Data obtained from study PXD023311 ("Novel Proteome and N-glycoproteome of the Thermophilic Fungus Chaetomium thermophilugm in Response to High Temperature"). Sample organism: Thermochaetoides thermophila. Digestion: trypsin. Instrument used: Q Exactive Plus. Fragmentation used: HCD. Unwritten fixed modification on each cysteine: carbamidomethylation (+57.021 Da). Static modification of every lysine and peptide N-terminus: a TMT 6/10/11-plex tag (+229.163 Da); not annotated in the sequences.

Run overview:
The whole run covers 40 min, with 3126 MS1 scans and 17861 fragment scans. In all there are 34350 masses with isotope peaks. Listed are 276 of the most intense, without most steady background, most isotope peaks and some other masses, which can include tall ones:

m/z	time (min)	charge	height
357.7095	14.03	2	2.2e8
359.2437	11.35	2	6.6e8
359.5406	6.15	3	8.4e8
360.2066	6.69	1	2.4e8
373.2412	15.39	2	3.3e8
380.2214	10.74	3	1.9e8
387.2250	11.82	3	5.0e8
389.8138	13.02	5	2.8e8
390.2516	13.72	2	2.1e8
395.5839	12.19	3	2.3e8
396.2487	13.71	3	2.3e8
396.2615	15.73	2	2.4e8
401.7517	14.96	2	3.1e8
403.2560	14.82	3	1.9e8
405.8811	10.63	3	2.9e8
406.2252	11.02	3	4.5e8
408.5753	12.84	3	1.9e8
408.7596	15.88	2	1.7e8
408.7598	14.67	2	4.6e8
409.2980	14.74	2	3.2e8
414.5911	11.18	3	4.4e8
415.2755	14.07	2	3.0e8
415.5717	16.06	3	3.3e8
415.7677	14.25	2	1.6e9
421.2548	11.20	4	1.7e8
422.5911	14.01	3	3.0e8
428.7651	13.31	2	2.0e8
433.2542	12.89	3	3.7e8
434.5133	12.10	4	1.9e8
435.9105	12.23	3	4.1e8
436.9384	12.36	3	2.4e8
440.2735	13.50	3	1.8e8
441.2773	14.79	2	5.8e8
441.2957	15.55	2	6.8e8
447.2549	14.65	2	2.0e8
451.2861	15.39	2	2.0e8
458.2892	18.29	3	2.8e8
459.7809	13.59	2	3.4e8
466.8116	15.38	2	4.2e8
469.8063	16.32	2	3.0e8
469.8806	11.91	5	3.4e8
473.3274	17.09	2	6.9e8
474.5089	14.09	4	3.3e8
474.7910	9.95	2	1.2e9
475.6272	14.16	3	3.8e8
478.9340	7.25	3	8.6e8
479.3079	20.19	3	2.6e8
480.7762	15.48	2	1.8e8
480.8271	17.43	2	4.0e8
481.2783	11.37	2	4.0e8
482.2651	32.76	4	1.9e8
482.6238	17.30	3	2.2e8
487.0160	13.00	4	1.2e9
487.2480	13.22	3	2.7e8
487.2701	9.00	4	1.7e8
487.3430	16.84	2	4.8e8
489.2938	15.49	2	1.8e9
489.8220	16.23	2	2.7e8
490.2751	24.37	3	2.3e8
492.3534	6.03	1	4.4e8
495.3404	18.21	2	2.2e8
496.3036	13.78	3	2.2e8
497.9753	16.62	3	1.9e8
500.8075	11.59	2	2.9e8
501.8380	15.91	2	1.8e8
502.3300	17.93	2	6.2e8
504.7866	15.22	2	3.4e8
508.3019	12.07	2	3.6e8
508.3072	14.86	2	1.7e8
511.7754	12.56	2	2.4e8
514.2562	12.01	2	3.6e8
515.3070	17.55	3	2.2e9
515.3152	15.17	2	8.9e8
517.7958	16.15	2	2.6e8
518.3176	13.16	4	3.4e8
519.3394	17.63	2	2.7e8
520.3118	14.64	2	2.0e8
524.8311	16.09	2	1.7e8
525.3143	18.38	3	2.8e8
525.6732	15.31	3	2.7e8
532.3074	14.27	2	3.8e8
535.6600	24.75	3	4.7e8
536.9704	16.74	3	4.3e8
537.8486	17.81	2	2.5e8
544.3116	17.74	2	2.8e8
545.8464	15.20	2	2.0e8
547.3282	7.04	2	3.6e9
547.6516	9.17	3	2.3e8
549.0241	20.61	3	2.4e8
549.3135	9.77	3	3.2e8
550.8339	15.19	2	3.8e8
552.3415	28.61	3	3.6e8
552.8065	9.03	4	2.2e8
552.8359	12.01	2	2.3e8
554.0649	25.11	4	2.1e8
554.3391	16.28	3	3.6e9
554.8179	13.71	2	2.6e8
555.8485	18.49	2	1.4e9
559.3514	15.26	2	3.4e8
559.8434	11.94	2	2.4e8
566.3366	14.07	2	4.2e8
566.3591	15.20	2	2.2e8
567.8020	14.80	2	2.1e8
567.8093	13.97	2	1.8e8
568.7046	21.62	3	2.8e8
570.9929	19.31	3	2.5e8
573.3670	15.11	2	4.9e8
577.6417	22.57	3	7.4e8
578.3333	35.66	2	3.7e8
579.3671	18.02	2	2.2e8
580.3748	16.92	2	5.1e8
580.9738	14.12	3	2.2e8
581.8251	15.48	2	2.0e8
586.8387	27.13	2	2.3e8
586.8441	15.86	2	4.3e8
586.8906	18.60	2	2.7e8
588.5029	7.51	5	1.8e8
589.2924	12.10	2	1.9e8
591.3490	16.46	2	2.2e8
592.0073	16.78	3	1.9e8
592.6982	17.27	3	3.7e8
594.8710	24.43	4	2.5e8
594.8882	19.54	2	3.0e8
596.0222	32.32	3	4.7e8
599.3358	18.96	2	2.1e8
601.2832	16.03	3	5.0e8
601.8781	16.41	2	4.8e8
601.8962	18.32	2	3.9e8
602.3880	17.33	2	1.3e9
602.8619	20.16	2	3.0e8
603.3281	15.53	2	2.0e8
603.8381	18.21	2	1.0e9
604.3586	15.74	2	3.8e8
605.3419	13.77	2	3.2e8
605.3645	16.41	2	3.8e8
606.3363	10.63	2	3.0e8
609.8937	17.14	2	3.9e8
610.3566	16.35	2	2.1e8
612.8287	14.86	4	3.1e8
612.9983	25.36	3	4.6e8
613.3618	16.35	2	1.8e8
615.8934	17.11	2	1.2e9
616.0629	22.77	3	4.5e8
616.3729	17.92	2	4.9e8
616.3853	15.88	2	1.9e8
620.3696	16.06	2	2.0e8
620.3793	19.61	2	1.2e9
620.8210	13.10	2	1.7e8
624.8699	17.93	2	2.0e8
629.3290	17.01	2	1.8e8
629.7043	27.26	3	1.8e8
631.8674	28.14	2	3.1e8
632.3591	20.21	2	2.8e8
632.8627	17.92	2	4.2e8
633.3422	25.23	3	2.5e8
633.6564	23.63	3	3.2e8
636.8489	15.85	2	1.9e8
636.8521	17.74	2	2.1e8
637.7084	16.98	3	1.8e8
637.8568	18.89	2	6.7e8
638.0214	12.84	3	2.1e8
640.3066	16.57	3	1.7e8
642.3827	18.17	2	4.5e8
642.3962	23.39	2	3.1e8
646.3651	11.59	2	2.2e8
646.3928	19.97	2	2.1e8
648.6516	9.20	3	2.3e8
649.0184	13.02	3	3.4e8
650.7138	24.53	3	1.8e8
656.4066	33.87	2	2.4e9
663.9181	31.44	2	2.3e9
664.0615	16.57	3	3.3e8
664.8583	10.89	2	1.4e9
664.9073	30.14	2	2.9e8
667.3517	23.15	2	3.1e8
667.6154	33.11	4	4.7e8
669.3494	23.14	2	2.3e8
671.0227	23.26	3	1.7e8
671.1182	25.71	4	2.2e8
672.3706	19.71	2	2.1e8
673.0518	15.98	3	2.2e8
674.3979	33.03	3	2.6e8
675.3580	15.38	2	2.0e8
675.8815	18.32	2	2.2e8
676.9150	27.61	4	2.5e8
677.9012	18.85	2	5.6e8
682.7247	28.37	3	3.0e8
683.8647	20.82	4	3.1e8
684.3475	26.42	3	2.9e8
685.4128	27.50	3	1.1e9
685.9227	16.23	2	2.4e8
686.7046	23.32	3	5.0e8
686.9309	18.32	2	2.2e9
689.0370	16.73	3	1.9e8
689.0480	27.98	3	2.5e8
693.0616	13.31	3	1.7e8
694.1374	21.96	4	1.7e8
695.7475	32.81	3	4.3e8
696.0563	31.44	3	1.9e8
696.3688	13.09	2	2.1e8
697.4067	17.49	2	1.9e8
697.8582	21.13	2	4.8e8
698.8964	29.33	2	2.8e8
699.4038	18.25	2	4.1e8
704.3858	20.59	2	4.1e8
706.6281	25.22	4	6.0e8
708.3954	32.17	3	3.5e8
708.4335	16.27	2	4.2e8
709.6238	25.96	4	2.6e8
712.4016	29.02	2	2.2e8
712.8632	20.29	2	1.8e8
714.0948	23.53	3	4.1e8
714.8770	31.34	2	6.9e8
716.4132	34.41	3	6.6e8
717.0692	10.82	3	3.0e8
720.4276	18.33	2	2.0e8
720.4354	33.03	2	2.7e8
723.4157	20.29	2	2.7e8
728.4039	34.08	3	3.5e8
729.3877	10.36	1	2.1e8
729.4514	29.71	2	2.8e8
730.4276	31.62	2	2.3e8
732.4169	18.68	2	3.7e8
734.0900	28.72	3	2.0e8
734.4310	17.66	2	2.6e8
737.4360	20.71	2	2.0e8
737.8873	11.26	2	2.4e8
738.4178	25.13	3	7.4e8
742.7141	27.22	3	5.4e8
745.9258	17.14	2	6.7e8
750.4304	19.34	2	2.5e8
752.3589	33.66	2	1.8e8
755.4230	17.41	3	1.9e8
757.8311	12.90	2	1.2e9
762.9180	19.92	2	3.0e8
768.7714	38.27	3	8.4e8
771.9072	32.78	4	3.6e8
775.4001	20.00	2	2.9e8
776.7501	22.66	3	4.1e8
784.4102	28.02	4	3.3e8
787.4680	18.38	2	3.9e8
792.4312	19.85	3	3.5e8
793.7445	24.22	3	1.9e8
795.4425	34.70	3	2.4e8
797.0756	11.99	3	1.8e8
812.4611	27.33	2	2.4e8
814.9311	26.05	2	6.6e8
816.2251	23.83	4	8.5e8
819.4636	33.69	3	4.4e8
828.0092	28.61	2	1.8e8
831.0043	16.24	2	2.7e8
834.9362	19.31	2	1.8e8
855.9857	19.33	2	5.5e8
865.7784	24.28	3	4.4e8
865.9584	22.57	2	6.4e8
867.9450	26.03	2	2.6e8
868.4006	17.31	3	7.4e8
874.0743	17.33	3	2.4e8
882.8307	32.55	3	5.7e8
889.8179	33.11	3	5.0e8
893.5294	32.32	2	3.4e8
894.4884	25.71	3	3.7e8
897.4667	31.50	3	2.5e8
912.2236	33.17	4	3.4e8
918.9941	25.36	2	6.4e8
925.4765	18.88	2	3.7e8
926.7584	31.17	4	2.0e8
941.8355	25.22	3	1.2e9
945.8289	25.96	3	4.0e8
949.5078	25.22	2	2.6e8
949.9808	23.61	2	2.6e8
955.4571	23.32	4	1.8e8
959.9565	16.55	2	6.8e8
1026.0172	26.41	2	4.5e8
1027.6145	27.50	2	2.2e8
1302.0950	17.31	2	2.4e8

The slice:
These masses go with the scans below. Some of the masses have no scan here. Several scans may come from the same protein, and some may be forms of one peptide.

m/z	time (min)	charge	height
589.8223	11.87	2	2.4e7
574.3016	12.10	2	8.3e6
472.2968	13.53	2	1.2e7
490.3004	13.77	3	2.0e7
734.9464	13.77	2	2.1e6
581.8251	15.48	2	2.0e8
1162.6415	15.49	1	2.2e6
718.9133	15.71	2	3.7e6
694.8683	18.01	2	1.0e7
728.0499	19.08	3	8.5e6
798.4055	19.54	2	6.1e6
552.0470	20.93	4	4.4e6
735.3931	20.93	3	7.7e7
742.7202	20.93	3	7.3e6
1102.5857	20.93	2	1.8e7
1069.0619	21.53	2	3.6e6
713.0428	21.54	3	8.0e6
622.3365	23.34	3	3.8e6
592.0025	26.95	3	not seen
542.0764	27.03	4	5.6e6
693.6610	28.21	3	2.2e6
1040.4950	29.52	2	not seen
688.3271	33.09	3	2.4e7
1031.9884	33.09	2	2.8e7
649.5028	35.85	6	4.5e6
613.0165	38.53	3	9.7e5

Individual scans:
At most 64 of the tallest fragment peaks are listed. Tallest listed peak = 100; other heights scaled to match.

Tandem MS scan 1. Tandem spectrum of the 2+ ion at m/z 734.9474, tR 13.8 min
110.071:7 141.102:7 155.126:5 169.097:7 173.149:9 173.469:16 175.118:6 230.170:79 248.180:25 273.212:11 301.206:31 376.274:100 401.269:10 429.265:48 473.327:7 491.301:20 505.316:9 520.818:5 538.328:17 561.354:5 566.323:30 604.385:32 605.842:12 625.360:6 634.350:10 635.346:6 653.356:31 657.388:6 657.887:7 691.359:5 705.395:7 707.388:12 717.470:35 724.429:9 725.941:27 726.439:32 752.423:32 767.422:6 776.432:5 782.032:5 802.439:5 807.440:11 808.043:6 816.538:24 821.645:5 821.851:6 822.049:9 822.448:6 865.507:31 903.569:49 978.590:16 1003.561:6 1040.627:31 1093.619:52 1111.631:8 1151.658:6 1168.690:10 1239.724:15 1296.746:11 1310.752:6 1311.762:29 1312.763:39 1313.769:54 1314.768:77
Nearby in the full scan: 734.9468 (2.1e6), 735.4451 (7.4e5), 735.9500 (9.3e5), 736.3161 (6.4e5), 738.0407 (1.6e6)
Best hit: AQHSVILDK (high)
From: 40S ribosomal protein S25 (CTHT_0015340, G0S1Y9, Chaetomium thermophilum)
Ion assignments:
- 110.071: immonium H
- 230.170: tag ion
- 273.212: a1
- 301.206: b1
- 376.274: y1
- 401.269: a2
- 429.265: b2
- 491.301: y2
- 520.818: y7(2+)
- 538.328: a3
- 566.323: b3
- 604.385: y3
- 625.360: a4
- 635.346: b4-18
- 653.356: b4
- 717.470: y4
- 724.429: a5
- 725.941: parent-18(2+)
- 726.439: parent-17(2+)
- 752.423: b5
- 816.538: y5
- 865.507: b6
- 903.569: y6
- 978.590: b7
- 1040.627: y7
- 1093.619: b8
- 1151.658: y8-17
- 1168.690: y8

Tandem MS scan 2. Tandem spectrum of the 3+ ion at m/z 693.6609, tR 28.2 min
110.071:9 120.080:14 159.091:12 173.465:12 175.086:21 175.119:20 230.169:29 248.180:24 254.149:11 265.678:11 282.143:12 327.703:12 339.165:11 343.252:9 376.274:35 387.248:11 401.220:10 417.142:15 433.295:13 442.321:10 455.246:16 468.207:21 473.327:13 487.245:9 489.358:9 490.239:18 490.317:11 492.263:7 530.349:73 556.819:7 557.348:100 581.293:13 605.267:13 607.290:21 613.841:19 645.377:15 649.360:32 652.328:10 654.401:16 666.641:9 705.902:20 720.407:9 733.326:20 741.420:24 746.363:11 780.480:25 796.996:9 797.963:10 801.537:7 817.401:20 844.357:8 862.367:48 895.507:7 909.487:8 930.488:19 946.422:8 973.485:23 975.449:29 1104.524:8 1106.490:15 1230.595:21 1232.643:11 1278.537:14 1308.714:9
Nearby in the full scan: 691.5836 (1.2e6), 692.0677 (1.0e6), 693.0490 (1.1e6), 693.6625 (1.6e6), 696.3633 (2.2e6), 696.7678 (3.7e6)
Best hit: IVDPM(ox)GDMLEQDWER (high)
From: Phosphoacetylglucosamine mutase (CTHT_0052760, G0SDR9, Chaetomium thermophilum)
Ion assignments:
- 159.091: immonium W
- 175.119: y1
- 230.169: tag ion
- 343.252: b1
- 417.142: DPM(ox)G internal
- 442.321: b2
- 490.239: y3
- 557.348: b3
- 605.267: y4
- 654.401: b4
- 733.326: y5
- 844.357: y6-18
- 862.367: y6
- 909.487: b7-64
- 973.485: b7
- 975.449: y7
- 1104.524: b8
- 1106.490: y8
- 1278.537: y10

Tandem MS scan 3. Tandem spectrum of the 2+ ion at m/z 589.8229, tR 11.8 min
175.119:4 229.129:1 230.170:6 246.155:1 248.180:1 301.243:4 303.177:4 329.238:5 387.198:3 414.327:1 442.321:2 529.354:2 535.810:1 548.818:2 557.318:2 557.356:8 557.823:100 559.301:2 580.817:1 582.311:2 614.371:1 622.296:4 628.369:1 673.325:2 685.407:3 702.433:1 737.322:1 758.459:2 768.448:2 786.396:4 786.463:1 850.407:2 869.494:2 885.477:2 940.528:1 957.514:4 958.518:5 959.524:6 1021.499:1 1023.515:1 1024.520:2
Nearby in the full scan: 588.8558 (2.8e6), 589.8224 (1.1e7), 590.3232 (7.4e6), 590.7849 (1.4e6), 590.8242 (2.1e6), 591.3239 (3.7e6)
Best hit: VIDGATM(ox)AR (high)
From: Dihydrolipoamide acetyltransferase component of pyruvate dehydrogenase complex (CTHT_0009610, G0S0D3, Chaetomium thermophilum)
Ion assignments:
- 175.119: y1
- 229.129: y2-17
- 230.170: tag ion
- 246.155: y2
- 301.243: a1
- 329.238: b1
- 414.327: a2
- 442.321: b2
- 529.354: a3
- 557.823: parent-64(2+)
- 580.817: parent-18(2+)
- 614.371: b4
- 622.296: y6
- 673.325: y7-64
- 685.407: b5
- 737.322: y7
- 768.448: b6-18
- 850.407: y8
- 869.494: b7-64
- 940.528: b8-64

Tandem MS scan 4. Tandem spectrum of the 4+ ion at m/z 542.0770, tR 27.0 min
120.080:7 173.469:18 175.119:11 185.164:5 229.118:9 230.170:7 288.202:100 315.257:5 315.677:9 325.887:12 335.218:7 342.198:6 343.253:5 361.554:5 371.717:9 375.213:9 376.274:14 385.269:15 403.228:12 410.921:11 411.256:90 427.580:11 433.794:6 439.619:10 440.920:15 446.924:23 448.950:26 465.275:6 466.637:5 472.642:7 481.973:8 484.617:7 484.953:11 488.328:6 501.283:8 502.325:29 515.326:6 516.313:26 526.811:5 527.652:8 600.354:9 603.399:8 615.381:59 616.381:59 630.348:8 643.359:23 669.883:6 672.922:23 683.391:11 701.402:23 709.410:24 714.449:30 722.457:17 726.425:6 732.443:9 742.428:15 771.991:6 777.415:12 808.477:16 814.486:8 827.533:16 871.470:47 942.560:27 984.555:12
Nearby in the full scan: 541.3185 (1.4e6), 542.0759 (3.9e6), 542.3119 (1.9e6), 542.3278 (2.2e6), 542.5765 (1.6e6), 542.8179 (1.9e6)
Best hit: not identified
Seems to contain ions of: EAAVTIVGLINHR, 3+, precursor 541.32. Ions: y1 175.119, b3 501.283, b4 600.354, b5 701.402, y6 709.410, y7 808.477, b6 814.486

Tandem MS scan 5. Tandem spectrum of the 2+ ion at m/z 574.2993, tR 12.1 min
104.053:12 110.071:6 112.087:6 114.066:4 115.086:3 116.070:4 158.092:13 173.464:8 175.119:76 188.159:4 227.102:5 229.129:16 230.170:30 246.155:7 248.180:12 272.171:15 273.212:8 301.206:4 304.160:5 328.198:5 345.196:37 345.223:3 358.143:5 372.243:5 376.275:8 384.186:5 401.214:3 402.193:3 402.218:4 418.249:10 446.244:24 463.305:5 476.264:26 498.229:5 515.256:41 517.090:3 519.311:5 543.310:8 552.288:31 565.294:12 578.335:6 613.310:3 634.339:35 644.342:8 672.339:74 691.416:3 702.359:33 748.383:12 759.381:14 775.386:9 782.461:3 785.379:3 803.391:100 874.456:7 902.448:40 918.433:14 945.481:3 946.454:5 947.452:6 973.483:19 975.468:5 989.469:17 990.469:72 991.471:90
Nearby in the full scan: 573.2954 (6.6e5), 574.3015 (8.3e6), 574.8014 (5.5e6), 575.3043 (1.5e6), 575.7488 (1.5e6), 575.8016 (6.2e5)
Best hit: DTPEMVAR (high)
From: Uncharacterized protein (CTHT_0015440, G0S1Z9, Chaetomium thermophilum)
Ion assignments:
- 104.053: immonium M
- 112.087: immonium R-17
- 158.092: y1-17
- 175.119: y1
- 227.102: PE internal
- 229.129: y2-17
- 230.170: tag ion
- 246.155: y2
- 328.198: y3-17
- 345.196: b1
- 345.223: y3
- 358.143: PEM internal
- 418.249: a2
- 446.244: b2
- 476.264: y4
- 565.294: parent-18(2+)
- 644.342: a4
- 672.339: b4
- 702.359: y6
- 874.456: a6
- 902.448: b6
- 973.483: b7

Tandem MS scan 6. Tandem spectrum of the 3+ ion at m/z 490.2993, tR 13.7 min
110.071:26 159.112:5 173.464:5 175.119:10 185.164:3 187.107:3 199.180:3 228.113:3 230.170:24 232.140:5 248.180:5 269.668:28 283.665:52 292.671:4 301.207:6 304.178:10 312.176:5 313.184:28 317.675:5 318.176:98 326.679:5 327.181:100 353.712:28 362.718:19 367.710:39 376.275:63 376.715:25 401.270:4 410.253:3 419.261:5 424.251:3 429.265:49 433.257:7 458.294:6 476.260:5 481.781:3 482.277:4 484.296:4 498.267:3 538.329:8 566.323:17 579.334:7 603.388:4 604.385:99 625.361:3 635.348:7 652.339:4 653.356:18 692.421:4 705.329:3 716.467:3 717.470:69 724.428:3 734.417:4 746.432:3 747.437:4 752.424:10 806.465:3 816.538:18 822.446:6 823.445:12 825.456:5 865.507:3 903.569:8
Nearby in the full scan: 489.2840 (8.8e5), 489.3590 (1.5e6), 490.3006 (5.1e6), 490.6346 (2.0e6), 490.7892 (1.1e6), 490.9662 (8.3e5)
Same neutral mass as scan 1, in a different charge state and at about the same time. Recurring here: that scan's b4, b5, b6, y1, y3, y4, y5 and y6.
Best hit: AQHSVILDK (high)
From: 40S ribosomal protein S25 (CTHT_0015340, G0S1Y9, Chaetomium thermophilum)
Ion assignments:
- 110.071: immonium H
- 159.112: SV-28 internal
- 187.107: SV internal
- 230.170: tag ion
- 283.665: b3(2+)
- 301.207: b1
- 318.176: b4-18(2+)
- 327.181: b4(2+)
- 367.710: b5-18(2+)
- 376.275: y1
- 376.715: b5(2+)
- 401.270: a2
- 424.251: b6-18(2+)
- 429.265: b2
- 433.257: b6(2+)
- 484.296: parent-18(3+)
- 538.329: a3
- 566.323: b3
- 604.385: y3
- 625.361: a4
- 635.348: b4-18
- 653.356: b4
- 717.470: y4
- 724.428: a5
- 734.417: b5-18
- 752.424: b5
- 816.538: y5
- 865.507: b6
- 903.569: y6

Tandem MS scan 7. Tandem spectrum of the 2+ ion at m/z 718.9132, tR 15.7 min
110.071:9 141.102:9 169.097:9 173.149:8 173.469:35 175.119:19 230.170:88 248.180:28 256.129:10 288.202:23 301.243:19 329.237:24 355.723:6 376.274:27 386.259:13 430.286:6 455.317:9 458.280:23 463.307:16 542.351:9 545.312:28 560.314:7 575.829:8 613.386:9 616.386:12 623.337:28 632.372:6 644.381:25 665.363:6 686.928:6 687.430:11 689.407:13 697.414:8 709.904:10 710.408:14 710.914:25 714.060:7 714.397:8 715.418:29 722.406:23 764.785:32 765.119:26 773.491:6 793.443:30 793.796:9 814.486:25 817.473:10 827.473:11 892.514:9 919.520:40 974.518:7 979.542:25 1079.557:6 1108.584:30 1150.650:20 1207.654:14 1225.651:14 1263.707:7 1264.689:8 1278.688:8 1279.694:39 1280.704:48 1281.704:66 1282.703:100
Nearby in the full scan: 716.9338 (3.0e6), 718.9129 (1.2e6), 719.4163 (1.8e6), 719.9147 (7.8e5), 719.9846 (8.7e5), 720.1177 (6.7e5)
Best hit: VESVAVCSK (high)
From: Uncharacterized protein (CTHT_0034310, G0S662, Chaetomium thermophilum)
Ion assignments:
- 230.170: tag ion
- 301.243: a1
- 329.237: b1
- 376.274: y1
- 430.286: a2
- 458.280: b2
- 463.307: y2
- 545.312: b3
- 616.386: a4
- 623.337: y3
- 644.381: b4
- 709.904: parent-18(2+)
- 710.408: parent-18(2+) isotope
- 715.418: b5
- 722.406: y4
- 793.443: y5
- 814.486: b6
- 892.514: y6
- 974.518: b7
- 979.542: y7
- 1108.584: y8

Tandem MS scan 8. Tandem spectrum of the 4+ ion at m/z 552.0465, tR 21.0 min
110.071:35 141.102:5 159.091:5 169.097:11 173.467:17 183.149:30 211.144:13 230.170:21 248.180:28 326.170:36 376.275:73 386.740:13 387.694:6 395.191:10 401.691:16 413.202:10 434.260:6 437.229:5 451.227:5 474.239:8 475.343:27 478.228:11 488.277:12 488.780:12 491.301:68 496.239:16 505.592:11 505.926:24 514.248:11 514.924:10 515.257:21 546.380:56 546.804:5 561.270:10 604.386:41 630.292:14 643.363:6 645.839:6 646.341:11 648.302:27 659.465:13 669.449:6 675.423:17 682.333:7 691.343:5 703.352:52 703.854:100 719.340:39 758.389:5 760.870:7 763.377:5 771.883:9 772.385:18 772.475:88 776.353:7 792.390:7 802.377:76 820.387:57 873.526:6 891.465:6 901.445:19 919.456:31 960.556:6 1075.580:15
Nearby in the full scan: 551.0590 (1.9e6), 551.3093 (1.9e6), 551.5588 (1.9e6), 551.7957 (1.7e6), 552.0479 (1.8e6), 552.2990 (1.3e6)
Best hit: EDSSATVPIDSTPALDK at M+1 (high)
From: Dihydrolipoamide acetyltransferase component of pyruvate dehydrogenase complex (CTHT_0009610, G0S0D3, Chaetomium thermophilum)
Ion assignments:
- 141.102: PA-28 internal
- 169.097: PA internal
- 183.149: PI-28 internal
- 211.144: PI internal
- 230.170: tag ion
- 326.170: PID internal
- 376.275: y1
- 386.740: y5(2+)
- 413.202: PIDS internal
- 474.239: b2
- 491.301: y2
- 514.248: PIDST internal
- 561.270: b3
- 604.386: y3
- 630.292: b4-18
- 643.363: y10(2+)
- 648.302: b4
- 675.423: y4
- 691.343: a5
- 719.340: b5
- 772.475: y5
- 792.390: a6
- 802.377: b6-18
- 820.387: b6
- 873.526: y6
- 891.465: a7
- 901.445: b7-18
- 919.456: b7
- 960.556: y7
- 1075.580: y8

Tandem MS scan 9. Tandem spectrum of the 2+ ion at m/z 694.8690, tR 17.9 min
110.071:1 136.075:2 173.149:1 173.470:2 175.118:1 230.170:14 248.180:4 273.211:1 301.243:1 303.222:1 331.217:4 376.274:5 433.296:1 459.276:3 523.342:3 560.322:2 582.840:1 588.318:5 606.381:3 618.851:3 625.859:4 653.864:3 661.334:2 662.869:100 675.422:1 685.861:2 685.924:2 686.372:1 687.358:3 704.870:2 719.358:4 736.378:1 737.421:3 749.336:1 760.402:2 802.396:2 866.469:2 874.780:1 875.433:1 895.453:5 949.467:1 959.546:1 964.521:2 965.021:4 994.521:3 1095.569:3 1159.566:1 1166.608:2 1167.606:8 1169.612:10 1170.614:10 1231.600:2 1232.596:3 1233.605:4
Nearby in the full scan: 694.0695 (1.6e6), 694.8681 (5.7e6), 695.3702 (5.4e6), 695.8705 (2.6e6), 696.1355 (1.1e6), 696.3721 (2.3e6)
Best hit: TQEMM(ox)FK (fairly high)
From: Dihydrolipoamide acetyltransferase component of pyruvate dehydrogenase complex (CTHT_0009610, G0S0D3, Chaetomium thermophilum)
Ion assignments:
- 230.170: tag ion
- 303.222: a1
- 331.217: b1
- 376.274: y1
- 459.276: b2
- 523.342: y2
- 560.322: a3
- 588.318: b3
- 606.381: y3-64
- 662.869: parent-64(2+)
- 685.861: parent-18(2+)
- 719.358: b4
- 737.421: y4-64
- 802.396: b5-64
- 949.467: b6-64
- 994.521: y6-64

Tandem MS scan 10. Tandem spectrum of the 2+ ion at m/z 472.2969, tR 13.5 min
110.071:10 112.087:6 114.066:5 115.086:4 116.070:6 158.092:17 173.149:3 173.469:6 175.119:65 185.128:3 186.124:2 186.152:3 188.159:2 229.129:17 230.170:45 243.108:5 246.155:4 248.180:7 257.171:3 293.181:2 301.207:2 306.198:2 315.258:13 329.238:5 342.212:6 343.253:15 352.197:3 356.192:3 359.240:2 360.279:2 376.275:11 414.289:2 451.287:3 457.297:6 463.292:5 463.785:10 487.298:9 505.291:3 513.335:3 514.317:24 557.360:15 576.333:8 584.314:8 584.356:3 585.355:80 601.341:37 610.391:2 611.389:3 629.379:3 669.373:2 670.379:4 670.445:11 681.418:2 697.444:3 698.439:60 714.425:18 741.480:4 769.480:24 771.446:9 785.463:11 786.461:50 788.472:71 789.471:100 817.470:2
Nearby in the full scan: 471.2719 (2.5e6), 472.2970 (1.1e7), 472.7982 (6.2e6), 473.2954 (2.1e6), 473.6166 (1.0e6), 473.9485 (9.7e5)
Best hit: INGALAR (high)
From: 40S ribosomal protein S25 (CTHT_0015340, G0S1Y9, Chaetomium thermophilum)
Ion assignments:
- 112.087: immonium R-17
- 158.092: y1-17
- 175.119: y1
- 185.128: AL internal
- 229.129: y2-17
- 230.170: tag ion
- 243.108: NGA internal
- 246.155: y2
- 315.258: a1
- 342.212: y3-17
- 343.253: b1
- 356.192: NGAL internal
- 359.240: y3
- 457.297: b2
- 463.292: parent-18(2+)
- 463.785: parent-17(2+)
- 487.298: y5
- 514.317: b3
- 557.360: a4
- 584.314: y6-17
- 585.355: b4
- 601.341: y6
- 670.445: a5
- 681.418: b5-17
- 698.439: b5
- 741.480: a6
- 769.480: b6

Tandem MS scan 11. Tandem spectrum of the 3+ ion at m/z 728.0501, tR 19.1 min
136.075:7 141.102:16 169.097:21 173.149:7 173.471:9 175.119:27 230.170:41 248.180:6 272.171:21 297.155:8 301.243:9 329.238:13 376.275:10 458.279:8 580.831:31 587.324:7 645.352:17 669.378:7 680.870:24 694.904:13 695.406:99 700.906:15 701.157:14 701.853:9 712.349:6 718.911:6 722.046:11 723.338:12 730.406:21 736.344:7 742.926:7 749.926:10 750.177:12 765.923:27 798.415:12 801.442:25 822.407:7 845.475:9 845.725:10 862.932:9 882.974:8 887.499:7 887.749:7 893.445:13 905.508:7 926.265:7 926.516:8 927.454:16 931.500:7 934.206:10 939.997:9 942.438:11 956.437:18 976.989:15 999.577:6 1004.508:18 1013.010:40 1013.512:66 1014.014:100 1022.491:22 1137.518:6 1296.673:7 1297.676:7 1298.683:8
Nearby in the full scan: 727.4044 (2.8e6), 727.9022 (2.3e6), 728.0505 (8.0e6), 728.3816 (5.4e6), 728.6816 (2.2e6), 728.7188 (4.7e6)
Best hit: VEETKDEAVAAYNER (high)
From: RNA helicase (CTHT_0023700, G0S512, Chaetomium thermophilum)
Ion assignments:
- 136.075: immonium Y
- 175.119: y1
- 230.170: tag ion
- 301.243: a1
- 329.238: b1
- 458.279: b2
- 580.831: b6(2+)
- 587.324: b3
- 645.352: b7(2+)
- 680.870: b8(2+)
- 722.046: parent-18(3+)
- 723.338: y6
- 730.406: b9(2+)
- 765.923: b10(2+)
- 798.415: y12(2+)
- 801.442: b11(2+)
- 822.407: y7
- 862.932: y13(2+)
- 882.974: b12(2+)
- 893.445: y8
- 927.454: y14(2+)
- 939.997: b13(2+)
- 1004.508: b14(2+)
- 1022.491: y9
- 1137.518: y10

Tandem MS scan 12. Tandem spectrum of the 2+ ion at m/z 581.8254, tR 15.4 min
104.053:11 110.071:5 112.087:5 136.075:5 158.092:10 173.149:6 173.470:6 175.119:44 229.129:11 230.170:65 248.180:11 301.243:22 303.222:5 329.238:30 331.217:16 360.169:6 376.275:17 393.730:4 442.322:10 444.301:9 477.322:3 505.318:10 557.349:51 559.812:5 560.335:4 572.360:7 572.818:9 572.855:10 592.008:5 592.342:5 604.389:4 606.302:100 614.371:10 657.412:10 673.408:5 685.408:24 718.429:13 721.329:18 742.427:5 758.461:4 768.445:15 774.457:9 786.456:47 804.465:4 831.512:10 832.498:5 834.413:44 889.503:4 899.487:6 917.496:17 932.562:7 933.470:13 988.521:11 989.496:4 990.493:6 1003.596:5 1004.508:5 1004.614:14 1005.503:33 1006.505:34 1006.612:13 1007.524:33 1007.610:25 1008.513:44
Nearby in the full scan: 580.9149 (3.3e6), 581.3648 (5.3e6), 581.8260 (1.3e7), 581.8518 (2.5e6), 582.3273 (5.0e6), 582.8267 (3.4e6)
Compared with scan 3, this peptide measures about 16.00 Da lighter. The peaks in common include that scan's b1, b2, b4, b5 and y1. Shifted by that mass: scan 3's y6 to 606.302, y7 to 721.329, y8 to 834.413.
Best hit: VIDGATMAR (high)
From: Dihydrolipoamide acetyltransferase component of pyruvate dehydrogenase complex (CTHT_0009610, G0S0D3, Chaetomium thermophilum)
Ion assignments:
- 104.053: immonium M
- 112.087: immonium R-17
- 158.092: y1-17
- 175.119: y1
- 229.129: y2-17
- 230.170: tag ion
- 301.243: a1
- 329.238: b1
- 360.169: y3-17
- 442.322: b2
- 557.349: b3
- 572.818: parent-18(2+)
- 606.302: y6
- 614.371: b4
- 657.412: a5
- 685.408: b5
- 721.329: y7
- 758.461: a6
- 768.445: b6-18
- 786.456: b6
- 834.413: y8
- 889.503: a7
- 899.487: b7-18
- 917.496: b7

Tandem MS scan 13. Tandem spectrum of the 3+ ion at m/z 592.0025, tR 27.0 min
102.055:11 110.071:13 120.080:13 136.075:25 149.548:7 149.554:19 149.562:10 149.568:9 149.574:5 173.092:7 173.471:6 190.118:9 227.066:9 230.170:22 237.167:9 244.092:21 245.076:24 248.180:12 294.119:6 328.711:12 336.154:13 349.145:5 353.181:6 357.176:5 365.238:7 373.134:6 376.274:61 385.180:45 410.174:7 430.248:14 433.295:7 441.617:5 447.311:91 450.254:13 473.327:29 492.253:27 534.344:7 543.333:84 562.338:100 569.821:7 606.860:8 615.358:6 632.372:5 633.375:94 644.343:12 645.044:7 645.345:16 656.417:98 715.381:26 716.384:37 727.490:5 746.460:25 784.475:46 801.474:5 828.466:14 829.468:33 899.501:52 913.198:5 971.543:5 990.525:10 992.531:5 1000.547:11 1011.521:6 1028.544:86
Best hit: AELLQDELADAK (high)
From: Nicotianamine synthase-like protein (CTHT_0064200, G0SEL8, Chaetomium thermophilum)
Ion assignments:
- 102.055: immonium E
- 227.066: DE-18 internal
- 230.170: tag ion
- 244.092: QD internal
- 245.076: DE internal
- 357.176: LQD internal
- 373.134: QDE internal
- 376.274: y1
- 430.248: b2
- 447.311: y2
- 543.333: b3
- 562.338: y3
- 633.375: y4
- 656.417: b4
- 746.460: y5
- 784.475: b5
- 899.501: b6
- 990.525: y7
- 1000.547: a7
- 1011.521: b7-17
- 1028.544: b7

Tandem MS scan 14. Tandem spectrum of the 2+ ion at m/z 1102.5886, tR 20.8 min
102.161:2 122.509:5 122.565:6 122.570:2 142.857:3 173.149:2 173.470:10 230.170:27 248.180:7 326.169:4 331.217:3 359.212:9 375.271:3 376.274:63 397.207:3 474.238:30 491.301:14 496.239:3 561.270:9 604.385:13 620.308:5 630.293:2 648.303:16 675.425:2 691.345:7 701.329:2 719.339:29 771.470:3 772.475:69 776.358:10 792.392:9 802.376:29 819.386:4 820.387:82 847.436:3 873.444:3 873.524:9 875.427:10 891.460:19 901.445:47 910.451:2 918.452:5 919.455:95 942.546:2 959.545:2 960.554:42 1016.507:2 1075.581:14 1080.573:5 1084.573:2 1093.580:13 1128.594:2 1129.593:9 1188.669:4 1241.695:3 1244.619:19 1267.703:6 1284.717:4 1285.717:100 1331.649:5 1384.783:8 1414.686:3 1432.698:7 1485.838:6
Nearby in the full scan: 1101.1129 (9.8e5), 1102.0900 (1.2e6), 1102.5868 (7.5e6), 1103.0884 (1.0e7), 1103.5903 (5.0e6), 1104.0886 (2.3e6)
Best hit: EDSSATVPIDSTPALDK (high)
From: Dihydrolipoamide acetyltransferase component of pyruvate dehydrogenase complex (CTHT_0009610, G0S0D3, Chaetomium thermophilum)
Ion assignments:
- 230.170: tag ion
- 326.169: PID internal
- 331.217: a1
- 359.212: b1
- 376.274: y1
- 397.207: PALD internal
- 474.238: b2
- 491.301: y2
- 561.270: b3
- 604.385: y3
- 620.308: a4
- 630.293: b4-18
- 648.303: b4
- 675.425: y4
- 691.345: a5
- 701.329: b5-18
- 719.339: b5
- 772.475: y5
- 792.392: a6
- 802.376: b6-18
- 820.387: b6
- 873.524: y6
- 891.460: a7
- 901.445: b7-18
- 919.455: b7
- 942.546: y7-18
- 960.554: y7
- 1016.507: b8
- 1075.581: y8
- 1093.580: parent-18(2+)
- 1129.593: b9
- 1188.669: y9
- 1244.619: b10
- 1267.703: y10-18
- 1285.717: y10
- 1331.649: b11
- 1384.783: y11
- 1414.686: b12-18
- 1432.698: b12
- 1485.838: y12

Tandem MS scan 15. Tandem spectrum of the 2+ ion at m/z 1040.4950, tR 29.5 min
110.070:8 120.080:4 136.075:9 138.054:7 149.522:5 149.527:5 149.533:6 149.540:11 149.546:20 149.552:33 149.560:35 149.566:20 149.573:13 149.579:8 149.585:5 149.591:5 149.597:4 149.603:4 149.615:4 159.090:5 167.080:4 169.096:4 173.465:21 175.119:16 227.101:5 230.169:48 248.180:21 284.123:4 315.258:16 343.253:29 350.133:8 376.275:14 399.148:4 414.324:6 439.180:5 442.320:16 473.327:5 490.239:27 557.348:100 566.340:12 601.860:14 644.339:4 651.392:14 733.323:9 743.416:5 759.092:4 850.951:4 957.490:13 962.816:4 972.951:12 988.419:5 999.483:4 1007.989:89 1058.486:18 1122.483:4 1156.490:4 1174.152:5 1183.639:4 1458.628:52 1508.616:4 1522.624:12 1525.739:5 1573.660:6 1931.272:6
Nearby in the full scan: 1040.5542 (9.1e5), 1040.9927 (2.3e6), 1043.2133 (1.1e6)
Best hit: IVDPMGDM(ox)LEQDWER at M+1 (high)
From: Phosphoacetylglucosamine mutase (CTHT_0052760, G0SDR9, Chaetomium thermophilum)
Ion assignments:
- 159.090: immonium W
- 175.119: y1
- 230.169: tag ion
- 315.258: a1
- 343.253: b1
- 414.324: a2
- 442.320: b2
- 490.239: y3
- 557.348: b3
- 733.323: y5
- 957.490: b7
- 1007.989: parent-64(2+)
- 1058.486: y8-64
- 1122.483: y8
- 1458.628: y12-64
- 1522.624: y12
- 1525.739: b12-64
- 1573.660: y13-64

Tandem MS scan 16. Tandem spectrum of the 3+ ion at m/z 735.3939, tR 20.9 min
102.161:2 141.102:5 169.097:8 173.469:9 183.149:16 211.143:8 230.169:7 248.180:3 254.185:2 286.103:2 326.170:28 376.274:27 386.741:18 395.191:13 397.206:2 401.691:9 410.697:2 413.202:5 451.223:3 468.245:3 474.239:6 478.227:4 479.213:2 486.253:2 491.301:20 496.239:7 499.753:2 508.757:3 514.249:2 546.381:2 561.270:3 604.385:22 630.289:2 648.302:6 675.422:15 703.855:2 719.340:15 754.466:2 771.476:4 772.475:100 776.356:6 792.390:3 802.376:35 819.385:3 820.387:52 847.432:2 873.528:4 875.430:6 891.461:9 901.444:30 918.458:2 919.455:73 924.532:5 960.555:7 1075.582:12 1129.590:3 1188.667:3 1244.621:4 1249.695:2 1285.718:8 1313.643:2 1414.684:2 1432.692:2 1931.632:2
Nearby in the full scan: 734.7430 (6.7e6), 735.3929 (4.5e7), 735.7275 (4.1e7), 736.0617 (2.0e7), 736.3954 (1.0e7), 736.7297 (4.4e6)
The same neutral mass as scan 14, at another charge and at about the same time. Shared peaks include scan 14's y3, y4, y5, y6, y7, y8, y9 and y10.
Best hit: EDSSATVPIDSTPALDK (high)
From: Dihydrolipoamide acetyltransferase component of pyruvate dehydrogenase complex (CTHT_0009610, G0S0D3, Chaetomium thermophilum)
Ion assignments:
- 141.102: PA-28 internal
- 169.097: PA internal
- 183.149: PI-28 internal
- 211.143: PI internal
- 230.169: tag ion
- 326.170: PID internal
- 376.274: y1
- 386.741: y5(2+)
- 397.206: PALD internal
- 413.202: PIDS internal
- 474.239: b2
- 491.301: y2
- 514.249: PIDST internal
- 561.270: b3
- 604.385: y3
- 630.289: b4-18
- 648.302: b4
- 675.422: y4
- 719.340: b5
- 754.466: y5-18
- 772.475: y5
- 792.390: a6
- 802.376: b6-18
- 820.387: b6
- 873.528: y6
- 891.461: a7
- 901.444: b7-18
- 919.455: b7
- 960.555: y7
- 1075.582: y8
- 1129.590: b9
- 1188.667: y9
- 1244.621: b10
- 1285.718: y10
- 1313.643: b11-18
- 1414.684: b12-18
- 1432.692: b12

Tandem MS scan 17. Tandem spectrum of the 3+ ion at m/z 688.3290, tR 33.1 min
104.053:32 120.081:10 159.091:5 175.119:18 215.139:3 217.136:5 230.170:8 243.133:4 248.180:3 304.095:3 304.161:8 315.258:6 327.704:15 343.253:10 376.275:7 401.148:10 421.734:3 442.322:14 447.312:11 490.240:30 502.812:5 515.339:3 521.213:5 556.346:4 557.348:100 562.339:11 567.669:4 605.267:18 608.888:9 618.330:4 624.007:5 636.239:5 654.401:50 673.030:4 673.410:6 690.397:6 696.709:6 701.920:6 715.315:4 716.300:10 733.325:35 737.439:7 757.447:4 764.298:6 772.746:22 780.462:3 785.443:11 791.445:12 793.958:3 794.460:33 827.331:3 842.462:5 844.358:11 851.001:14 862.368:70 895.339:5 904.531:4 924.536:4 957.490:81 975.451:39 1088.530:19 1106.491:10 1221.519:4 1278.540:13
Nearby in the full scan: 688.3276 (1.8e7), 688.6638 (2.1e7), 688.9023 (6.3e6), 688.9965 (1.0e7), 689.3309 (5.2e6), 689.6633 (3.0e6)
Against scan 2, the neutral mass is about 16.00 Da lighter. The peaks in common include that scan's y1, y3, y4, y5, y6, y7, y8 and y10. Moved by the same mass: that scan's b7 to 957.490, b8 to 1088.530.
Best hit: IVDPMGDMLEQDWER (high)
From: Phosphoacetylglucosamine mutase (CTHT_0052760, G0SDR9, Chaetomium thermophilum)
Ion assignments:
- 104.053: immonium M
- 159.091: immonium W
- 175.119: y1
- 215.139: LE-28 internal
- 230.170: tag ion
- 243.133: LE internal
- 304.095: MGD internal
- 304.161: y2
- 315.258: a1
- 343.253: b1
- 401.148: DPMG internal
- 442.322: b2
- 490.240: y3
- 557.348: b3
- 605.267: y4
- 654.401: b4
- 715.315: y5-18
- 716.300: y5-17
- 733.325: y5
- 757.447: a5
- 785.443: b5
- 842.462: b6
- 844.358: y6-18
- 862.368: y6
- 957.490: b7
- 975.451: y7
- 1088.530: b8
- 1106.491: y8
- 1221.519: y9
- 1278.540: y10

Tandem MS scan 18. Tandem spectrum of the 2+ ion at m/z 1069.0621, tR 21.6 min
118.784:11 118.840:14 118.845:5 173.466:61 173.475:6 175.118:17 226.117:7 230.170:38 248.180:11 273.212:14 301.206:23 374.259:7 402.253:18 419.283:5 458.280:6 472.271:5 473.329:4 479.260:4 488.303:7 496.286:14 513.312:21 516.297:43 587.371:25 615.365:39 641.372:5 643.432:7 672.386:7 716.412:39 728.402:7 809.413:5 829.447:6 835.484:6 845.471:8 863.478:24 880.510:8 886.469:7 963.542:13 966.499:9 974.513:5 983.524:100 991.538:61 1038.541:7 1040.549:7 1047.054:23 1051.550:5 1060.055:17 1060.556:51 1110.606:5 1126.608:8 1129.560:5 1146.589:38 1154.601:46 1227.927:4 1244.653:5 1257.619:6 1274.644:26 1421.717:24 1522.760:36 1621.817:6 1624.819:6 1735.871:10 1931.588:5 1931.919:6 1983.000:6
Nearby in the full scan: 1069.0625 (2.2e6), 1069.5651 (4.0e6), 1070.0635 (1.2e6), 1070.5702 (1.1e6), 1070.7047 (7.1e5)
Best hit: ATNVTFQYPGTSQPQLR (high)
From: Elongation factor 3 (CTHT_0030910, G0S468, Chaetomium thermophilum)
Ion assignments:
- 175.118: y1
- 226.117: QP internal
- 230.170: tag ion
- 273.212: a1
- 301.206: b1
- 374.259: a2
- 402.253: b2
- 488.303: a3
- 496.286: y4-17
- 513.312: y4
- 516.297: b3
- 587.371: a4
- 615.365: b4
- 641.372: y5
- 716.412: b5
- 728.402: y6
- 829.447: y7
- 835.484: a6
- 845.471: b6-18
- 863.478: b6
- 886.469: y8
- 963.542: a7
- 966.499: y9-17
- 974.513: b7-17
- 983.524: y9
- 991.538: b7
- 1060.055: parent-18(2+)
- 1060.556: parent-17(2+)
- 1126.608: a8
- 1129.560: y10-17
- 1146.589: y10
- 1154.601: b8
- 1257.619: y11-17
- 1274.644: y11
- 1421.717: y12
- 1522.760: y13
- 1621.817: y14
- 1624.819: b13
- 1735.871: y15

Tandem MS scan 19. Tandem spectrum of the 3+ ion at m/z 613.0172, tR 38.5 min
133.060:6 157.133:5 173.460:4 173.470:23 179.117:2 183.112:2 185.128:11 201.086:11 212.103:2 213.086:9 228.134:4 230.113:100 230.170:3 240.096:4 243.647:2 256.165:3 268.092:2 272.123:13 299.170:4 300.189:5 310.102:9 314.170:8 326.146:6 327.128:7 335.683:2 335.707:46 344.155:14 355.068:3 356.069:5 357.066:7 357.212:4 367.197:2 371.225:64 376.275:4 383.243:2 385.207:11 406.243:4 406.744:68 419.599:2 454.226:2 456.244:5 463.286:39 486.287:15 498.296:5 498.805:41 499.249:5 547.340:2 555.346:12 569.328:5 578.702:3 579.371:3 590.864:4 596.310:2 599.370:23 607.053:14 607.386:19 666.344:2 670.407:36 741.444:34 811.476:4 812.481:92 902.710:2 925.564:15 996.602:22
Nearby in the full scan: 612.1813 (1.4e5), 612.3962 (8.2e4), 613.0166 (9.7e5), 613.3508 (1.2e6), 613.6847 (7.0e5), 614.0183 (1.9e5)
Best hit: NAAIAAALAIAEAINPN (high)
From: Elongation factor 3 (CTHT_0030910, G0S468, Chaetomium thermophilum)
Ion assignments:
- 133.060: y1
- 157.133: AI-28 internal
- 185.128: AI internal
- 201.086: AE internal
- 212.103: y2-18
- 213.086: y2-17
- 228.134: IN internal
- 230.113: y2
- 230.170: tag ion
- 256.165: AAI internal
- 272.123: AEA internal
- 299.170: AIN internal
- 314.170: IAE internal
- 326.146: y3-18
- 327.128: y3-17
- 344.155: y3
- 385.207: AIAE internal
- 486.287: b3
- 599.370: b4
- 670.407: b5
- 741.444: b6
- 812.481: b7
- 925.564: b8
- 996.602: b9

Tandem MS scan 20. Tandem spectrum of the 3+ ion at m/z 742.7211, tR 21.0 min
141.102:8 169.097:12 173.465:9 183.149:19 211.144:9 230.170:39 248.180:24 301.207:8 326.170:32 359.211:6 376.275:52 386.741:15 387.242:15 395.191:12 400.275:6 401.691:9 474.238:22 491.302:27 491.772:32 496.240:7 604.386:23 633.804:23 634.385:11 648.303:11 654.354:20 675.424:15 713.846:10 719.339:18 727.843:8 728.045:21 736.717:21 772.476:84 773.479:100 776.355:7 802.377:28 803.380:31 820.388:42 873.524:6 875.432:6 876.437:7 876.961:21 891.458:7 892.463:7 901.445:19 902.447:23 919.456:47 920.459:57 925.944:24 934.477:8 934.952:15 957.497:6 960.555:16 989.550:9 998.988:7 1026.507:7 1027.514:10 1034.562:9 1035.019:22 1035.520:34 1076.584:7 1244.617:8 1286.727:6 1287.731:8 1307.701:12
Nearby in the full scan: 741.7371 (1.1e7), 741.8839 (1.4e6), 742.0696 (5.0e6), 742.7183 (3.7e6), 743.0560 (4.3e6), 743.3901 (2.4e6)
Compared with scan 14, the neutral mass is about 21.98 Da heavier. Shared peaks include that scan's b7, y1, y2, y3, y4, y5, y6 and y7. Shifted by that mass: that scan's y10 to 1307.701.
Best hit: EDSSATVPIDSTPALDK with a sodium ion in place of a proton (+21.982 Da) (unlocalised) (fairly high)
From: Dihydrolipoamide acetyltransferase component of pyruvate dehydrogenase complex (CTHT_0009610, G0S0D3, Chaetomium thermophilum)
Ion assignments:
- 141.102: PA-28 internal
- 169.097: PA internal
- 183.149: PI-28 internal
- 211.144: PI internal
- 230.170: tag ion
- 359.211: b1
- 376.275: y1
- 386.741: y5(2+)
- 387.242: y5(2+) isotope
- 474.238: b2
- 491.302: y2
- 604.386: y3
- 648.303: b4
- 654.354: y10(2+)
- 675.424: y4
- 719.339: b5
- 736.717: parent-18(3+)
- 772.476: y5
- 802.377: b6-18
- 820.388: b6
- 873.524: y6
- 876.961: y15(2+)
- 891.458: a7
- 892.463: a7 isotope
- 901.445: b7-18
- 919.456: b7
- 934.477: y16(2+)
- 960.555: y7
- 1307.701: y10

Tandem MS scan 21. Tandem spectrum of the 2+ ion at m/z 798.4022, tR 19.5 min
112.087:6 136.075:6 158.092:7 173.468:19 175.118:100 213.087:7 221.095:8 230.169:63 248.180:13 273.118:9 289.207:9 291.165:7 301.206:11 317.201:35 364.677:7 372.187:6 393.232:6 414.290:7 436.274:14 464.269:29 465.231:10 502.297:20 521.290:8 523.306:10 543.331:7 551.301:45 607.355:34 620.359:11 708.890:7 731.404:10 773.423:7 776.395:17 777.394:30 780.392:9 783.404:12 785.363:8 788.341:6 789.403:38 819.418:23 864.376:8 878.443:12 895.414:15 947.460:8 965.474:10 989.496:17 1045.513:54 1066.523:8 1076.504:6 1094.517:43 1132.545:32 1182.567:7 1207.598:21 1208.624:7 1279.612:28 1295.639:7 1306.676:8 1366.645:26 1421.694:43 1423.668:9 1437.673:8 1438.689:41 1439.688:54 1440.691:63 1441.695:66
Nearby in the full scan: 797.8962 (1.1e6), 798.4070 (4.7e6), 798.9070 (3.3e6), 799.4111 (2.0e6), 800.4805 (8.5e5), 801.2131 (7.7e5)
Best hit: SFSPETSEIVDR (fairly high)
From: RNA helicase (CTHT_0023700, G0S512, Chaetomium thermophilum)
Ion assignments:
- 112.087: immonium R-17
- 158.092: y1-17
- 175.118: y1
- 230.169: tag ion
- 273.118: y2-17
- 289.207: a1
- 317.201: b1
- 372.187: y3-17
- 436.274: a2
- 464.269: b2
- 502.297: y4
- 523.306: a3
- 551.301: b3
- 777.394: b5
- 789.403: parent-18(2+)
- 819.418: y7
- 878.443: b6
- 947.460: b7-18
- 965.474: b7
- 1045.513: y9
- 1066.523: a8
- 1076.504: b8-18
- 1094.517: b8
- 1132.545: y10
- 1207.598: b9
- 1279.612: y11
- 1306.676: b10
- 1421.694: b11

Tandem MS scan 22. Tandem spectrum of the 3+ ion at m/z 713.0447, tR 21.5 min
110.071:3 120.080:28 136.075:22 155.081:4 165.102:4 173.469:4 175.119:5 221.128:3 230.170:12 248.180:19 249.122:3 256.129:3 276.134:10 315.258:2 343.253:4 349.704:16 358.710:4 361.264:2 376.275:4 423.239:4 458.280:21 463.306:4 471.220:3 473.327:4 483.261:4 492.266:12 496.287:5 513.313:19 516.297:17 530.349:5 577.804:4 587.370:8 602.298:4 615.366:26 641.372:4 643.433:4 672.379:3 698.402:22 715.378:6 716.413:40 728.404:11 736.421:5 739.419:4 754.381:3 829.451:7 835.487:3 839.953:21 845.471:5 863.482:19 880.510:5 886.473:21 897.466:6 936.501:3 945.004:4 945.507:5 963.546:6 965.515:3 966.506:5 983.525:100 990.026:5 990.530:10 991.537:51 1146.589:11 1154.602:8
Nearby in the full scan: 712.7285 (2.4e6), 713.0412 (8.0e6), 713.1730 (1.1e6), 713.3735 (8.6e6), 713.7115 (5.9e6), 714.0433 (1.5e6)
Same neutral mass as scan 18, at another charge and at about the same time. The peaks in common include scan 18's y1, y4, y5, y6, y7, y8, y9 and y10.
Best hit: ATNVTFQYPGTSQPQLR (high)
From: Elongation factor 3 (CTHT_0030910, G0S468, Chaetomium thermophilum)
Ion assignments:
- 120.080: immonium F
- 136.075: immonium Y
- 155.081: PG internal
- 175.119: y1
- 221.128: TF-28 internal
- 230.170: tag ion
- 249.122: TF internal
- 256.129: PGT internal
- 276.134: FQ internal
- 471.220: PGTSQ internal
- 483.261: y9-18(2+)
- 492.266: y9(2+)
- 496.287: y4-17
- 513.313: y4
- 516.297: b3
- 587.370: a4
- 615.366: b4
- 641.372: y5
- 698.402: b5-18
- 716.413: b5
- 728.404: y6
- 829.451: y7
- 835.487: a6
- 845.471: b6-18
- 863.482: b6
- 886.473: y8
- 963.546: a7
- 965.515: y9-18
- 966.506: y9-17
- 983.525: y9
- 991.537: b7
- 1146.589: y10
- 1154.602: b8

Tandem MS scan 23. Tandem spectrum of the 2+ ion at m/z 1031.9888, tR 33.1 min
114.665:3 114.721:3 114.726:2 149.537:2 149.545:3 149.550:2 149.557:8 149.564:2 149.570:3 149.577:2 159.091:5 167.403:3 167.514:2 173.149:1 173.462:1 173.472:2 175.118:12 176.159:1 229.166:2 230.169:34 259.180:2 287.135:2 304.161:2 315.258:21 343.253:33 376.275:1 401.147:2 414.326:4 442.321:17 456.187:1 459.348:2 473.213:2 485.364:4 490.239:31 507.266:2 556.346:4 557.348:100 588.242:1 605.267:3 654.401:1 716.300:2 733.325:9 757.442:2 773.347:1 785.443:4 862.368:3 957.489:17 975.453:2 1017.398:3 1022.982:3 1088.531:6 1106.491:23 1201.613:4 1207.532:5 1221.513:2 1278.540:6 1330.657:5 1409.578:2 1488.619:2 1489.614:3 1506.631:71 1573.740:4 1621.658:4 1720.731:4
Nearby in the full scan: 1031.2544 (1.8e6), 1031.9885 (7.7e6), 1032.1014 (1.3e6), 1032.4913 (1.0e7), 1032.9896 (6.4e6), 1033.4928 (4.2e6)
Same neutral mass as scan 17, in a different charge state and at about the same time. Recurring here: scan 17's y3, y4, y5, y6, y7, y8, y9 and y10.
Best hit: IVDPMGDMLEQDWER (high)
From: Phosphoacetylglucosamine mutase (CTHT_0052760, G0SDR9, Chaetomium thermophilum)
Ion assignments:
- 159.091: immonium W
- 175.118: y1
- 230.169: tag ion
- 287.135: y2-17
- 304.161: y2
- 315.258: a1
- 343.253: b1
- 401.147: DPMG internal
- 414.326: a2
- 442.321: b2
- 473.213: y3-17
- 490.239: y3
- 557.348: b3
- 588.242: y4-17
- 605.267: y4
- 654.401: b4
- 716.300: y5-17
- 733.325: y5
- 757.442: a5
- 785.443: b5
- 862.368: y6
- 957.489: b7
- 975.453: y7
- 1022.982: parent-18(2+)
- 1088.531: b8
- 1106.491: y8
- 1201.613: b9
- 1221.513: y9
- 1278.540: y10
- 1330.657: b10
- 1409.578: y11
- 1488.619: y12-18
- 1489.614: y12-17
- 1506.631: y12
- 1573.740: b12
- 1621.658: y13
- 1720.731: y14

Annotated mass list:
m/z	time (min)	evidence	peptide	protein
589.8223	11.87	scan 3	VIDGATM(ox)AR	Dihydrolipoamide acetyltransferase component of pyruvate dehydrogenase complex (G0S0D3)
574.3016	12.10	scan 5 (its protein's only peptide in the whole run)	DTPEMVAR	Uncharacterized protein (G0S1Z9) (rests on one peptide)
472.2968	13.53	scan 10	INGALAR	40S ribosomal protein S25 (G0S1Y9)
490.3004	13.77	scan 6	AQHSVILDK	40S ribosomal protein S25 (G0S1Y9)
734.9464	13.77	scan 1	AQHSVILDK	40S ribosomal protein S25 (G0S1Y9)
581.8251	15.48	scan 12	VIDGATMAR	Dihydrolipoamide acetyltransferase component of pyruvate dehydrogenase complex (G0S0D3)
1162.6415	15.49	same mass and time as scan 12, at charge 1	VIDGATMAR	Dihydrolipoamide acetyltransferase component of pyruvate dehydrogenase complex (G0S0D3)
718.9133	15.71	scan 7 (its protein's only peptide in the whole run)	VESVAVCSK	Uncharacterized protein (G0S662) (rests on one peptide)
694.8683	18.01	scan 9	TQEMM(ox)FK	Dihydrolipoamide acetyltransferase component of pyruvate dehydrogenase complex (G0S0D3)
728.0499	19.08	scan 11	VEETKDEAVAAYNER	RNA helicase (G0S512)
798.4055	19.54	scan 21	SFSPETSEIVDR	RNA helicase (G0S512)
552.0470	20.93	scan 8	EDSSATVPIDSTPALDK at M+1	Dihydrolipoamide acetyltransferase component of pyruvate dehydrogenase complex (G0S0D3)
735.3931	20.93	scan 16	EDSSATVPIDSTPALDK	Dihydrolipoamide acetyltransferase component of pyruvate dehydrogenase complex (G0S0D3)
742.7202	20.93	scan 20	EDSSATVPIDSTPALDK + a sodium ion in place of a proton (+21.982 Da) (site open)	Dihydrolipoamide acetyltransferase component of pyruvate dehydrogenase complex (G0S0D3)
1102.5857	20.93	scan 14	EDSSATVPIDSTPALDK	Dihydrolipoamide acetyltransferase component of pyruvate dehydrogenase complex (G0S0D3)
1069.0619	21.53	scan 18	ATNVTFQYPGTSQPQLR	Elongation factor 3 (G0S468)
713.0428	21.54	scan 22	ATNVTFQYPGTSQPQLR	Elongation factor 3 (G0S468)
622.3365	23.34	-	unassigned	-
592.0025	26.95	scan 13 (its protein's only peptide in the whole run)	AELLQDELADAK	Nicotianamine synthase-like protein (G0SEL8) (rests on one peptide)
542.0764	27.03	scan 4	unassigned	-
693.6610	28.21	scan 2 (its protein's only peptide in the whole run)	IVDPM(ox)GDMLEQDWER	Phosphoacetylglucosamine mutase (G0SDR9) (rests on one peptide)
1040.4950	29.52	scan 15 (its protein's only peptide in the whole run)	IVDPMGDM(ox)LEQDWER at M+1	Phosphoacetylglucosamine mutase (G0SDR9) (rests on one peptide)
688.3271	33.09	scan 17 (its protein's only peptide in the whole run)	IVDPMGDMLEQDWER	Phosphoacetylglucosamine mutase (G0SDR9) (rests on one peptide)
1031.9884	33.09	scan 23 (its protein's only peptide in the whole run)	IVDPMGDMLEQDWER	Phosphoacetylglucosamine mutase (G0SDR9) (rests on one peptide)
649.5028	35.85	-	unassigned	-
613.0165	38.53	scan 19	NAAIAAALAIAEAINPN	Elongation factor 3 (G0S468)

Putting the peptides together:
- Scans 1, 6 and 10: 2 peptides of 40S ribosomal protein S25 (CTHT_0015340, G0S1Y9, Chaetomium thermophilum). These scans cover residues 25-33 and 60-66 of its 99 residues.
- Scans 3, 8, 9, 12, 14, 16 and 20: 3 peptides of Dihydrolipoamide acetyltransferase component of pyruvate dehydrogenase complex (CTHT_0009610, G0S0D3, Chaetomium thermophilum). These scans cover residues 136-152, 274-280 and 484-492 of its 512 residues.
- Scans 11 and 21: 2 peptides of RNA helicase (CTHT_0023700, G0S512, Chaetomium thermophilum). These scans cover residues 227-241 and 361-372 of its 616 residues.
- Scans 18, 19 and 22: 2 peptides of Elongation factor 3 (CTHT_0030910, G0S468, Chaetomium thermophilum). These scans cover residues 121-137 and 688-704 of its 1062 residues.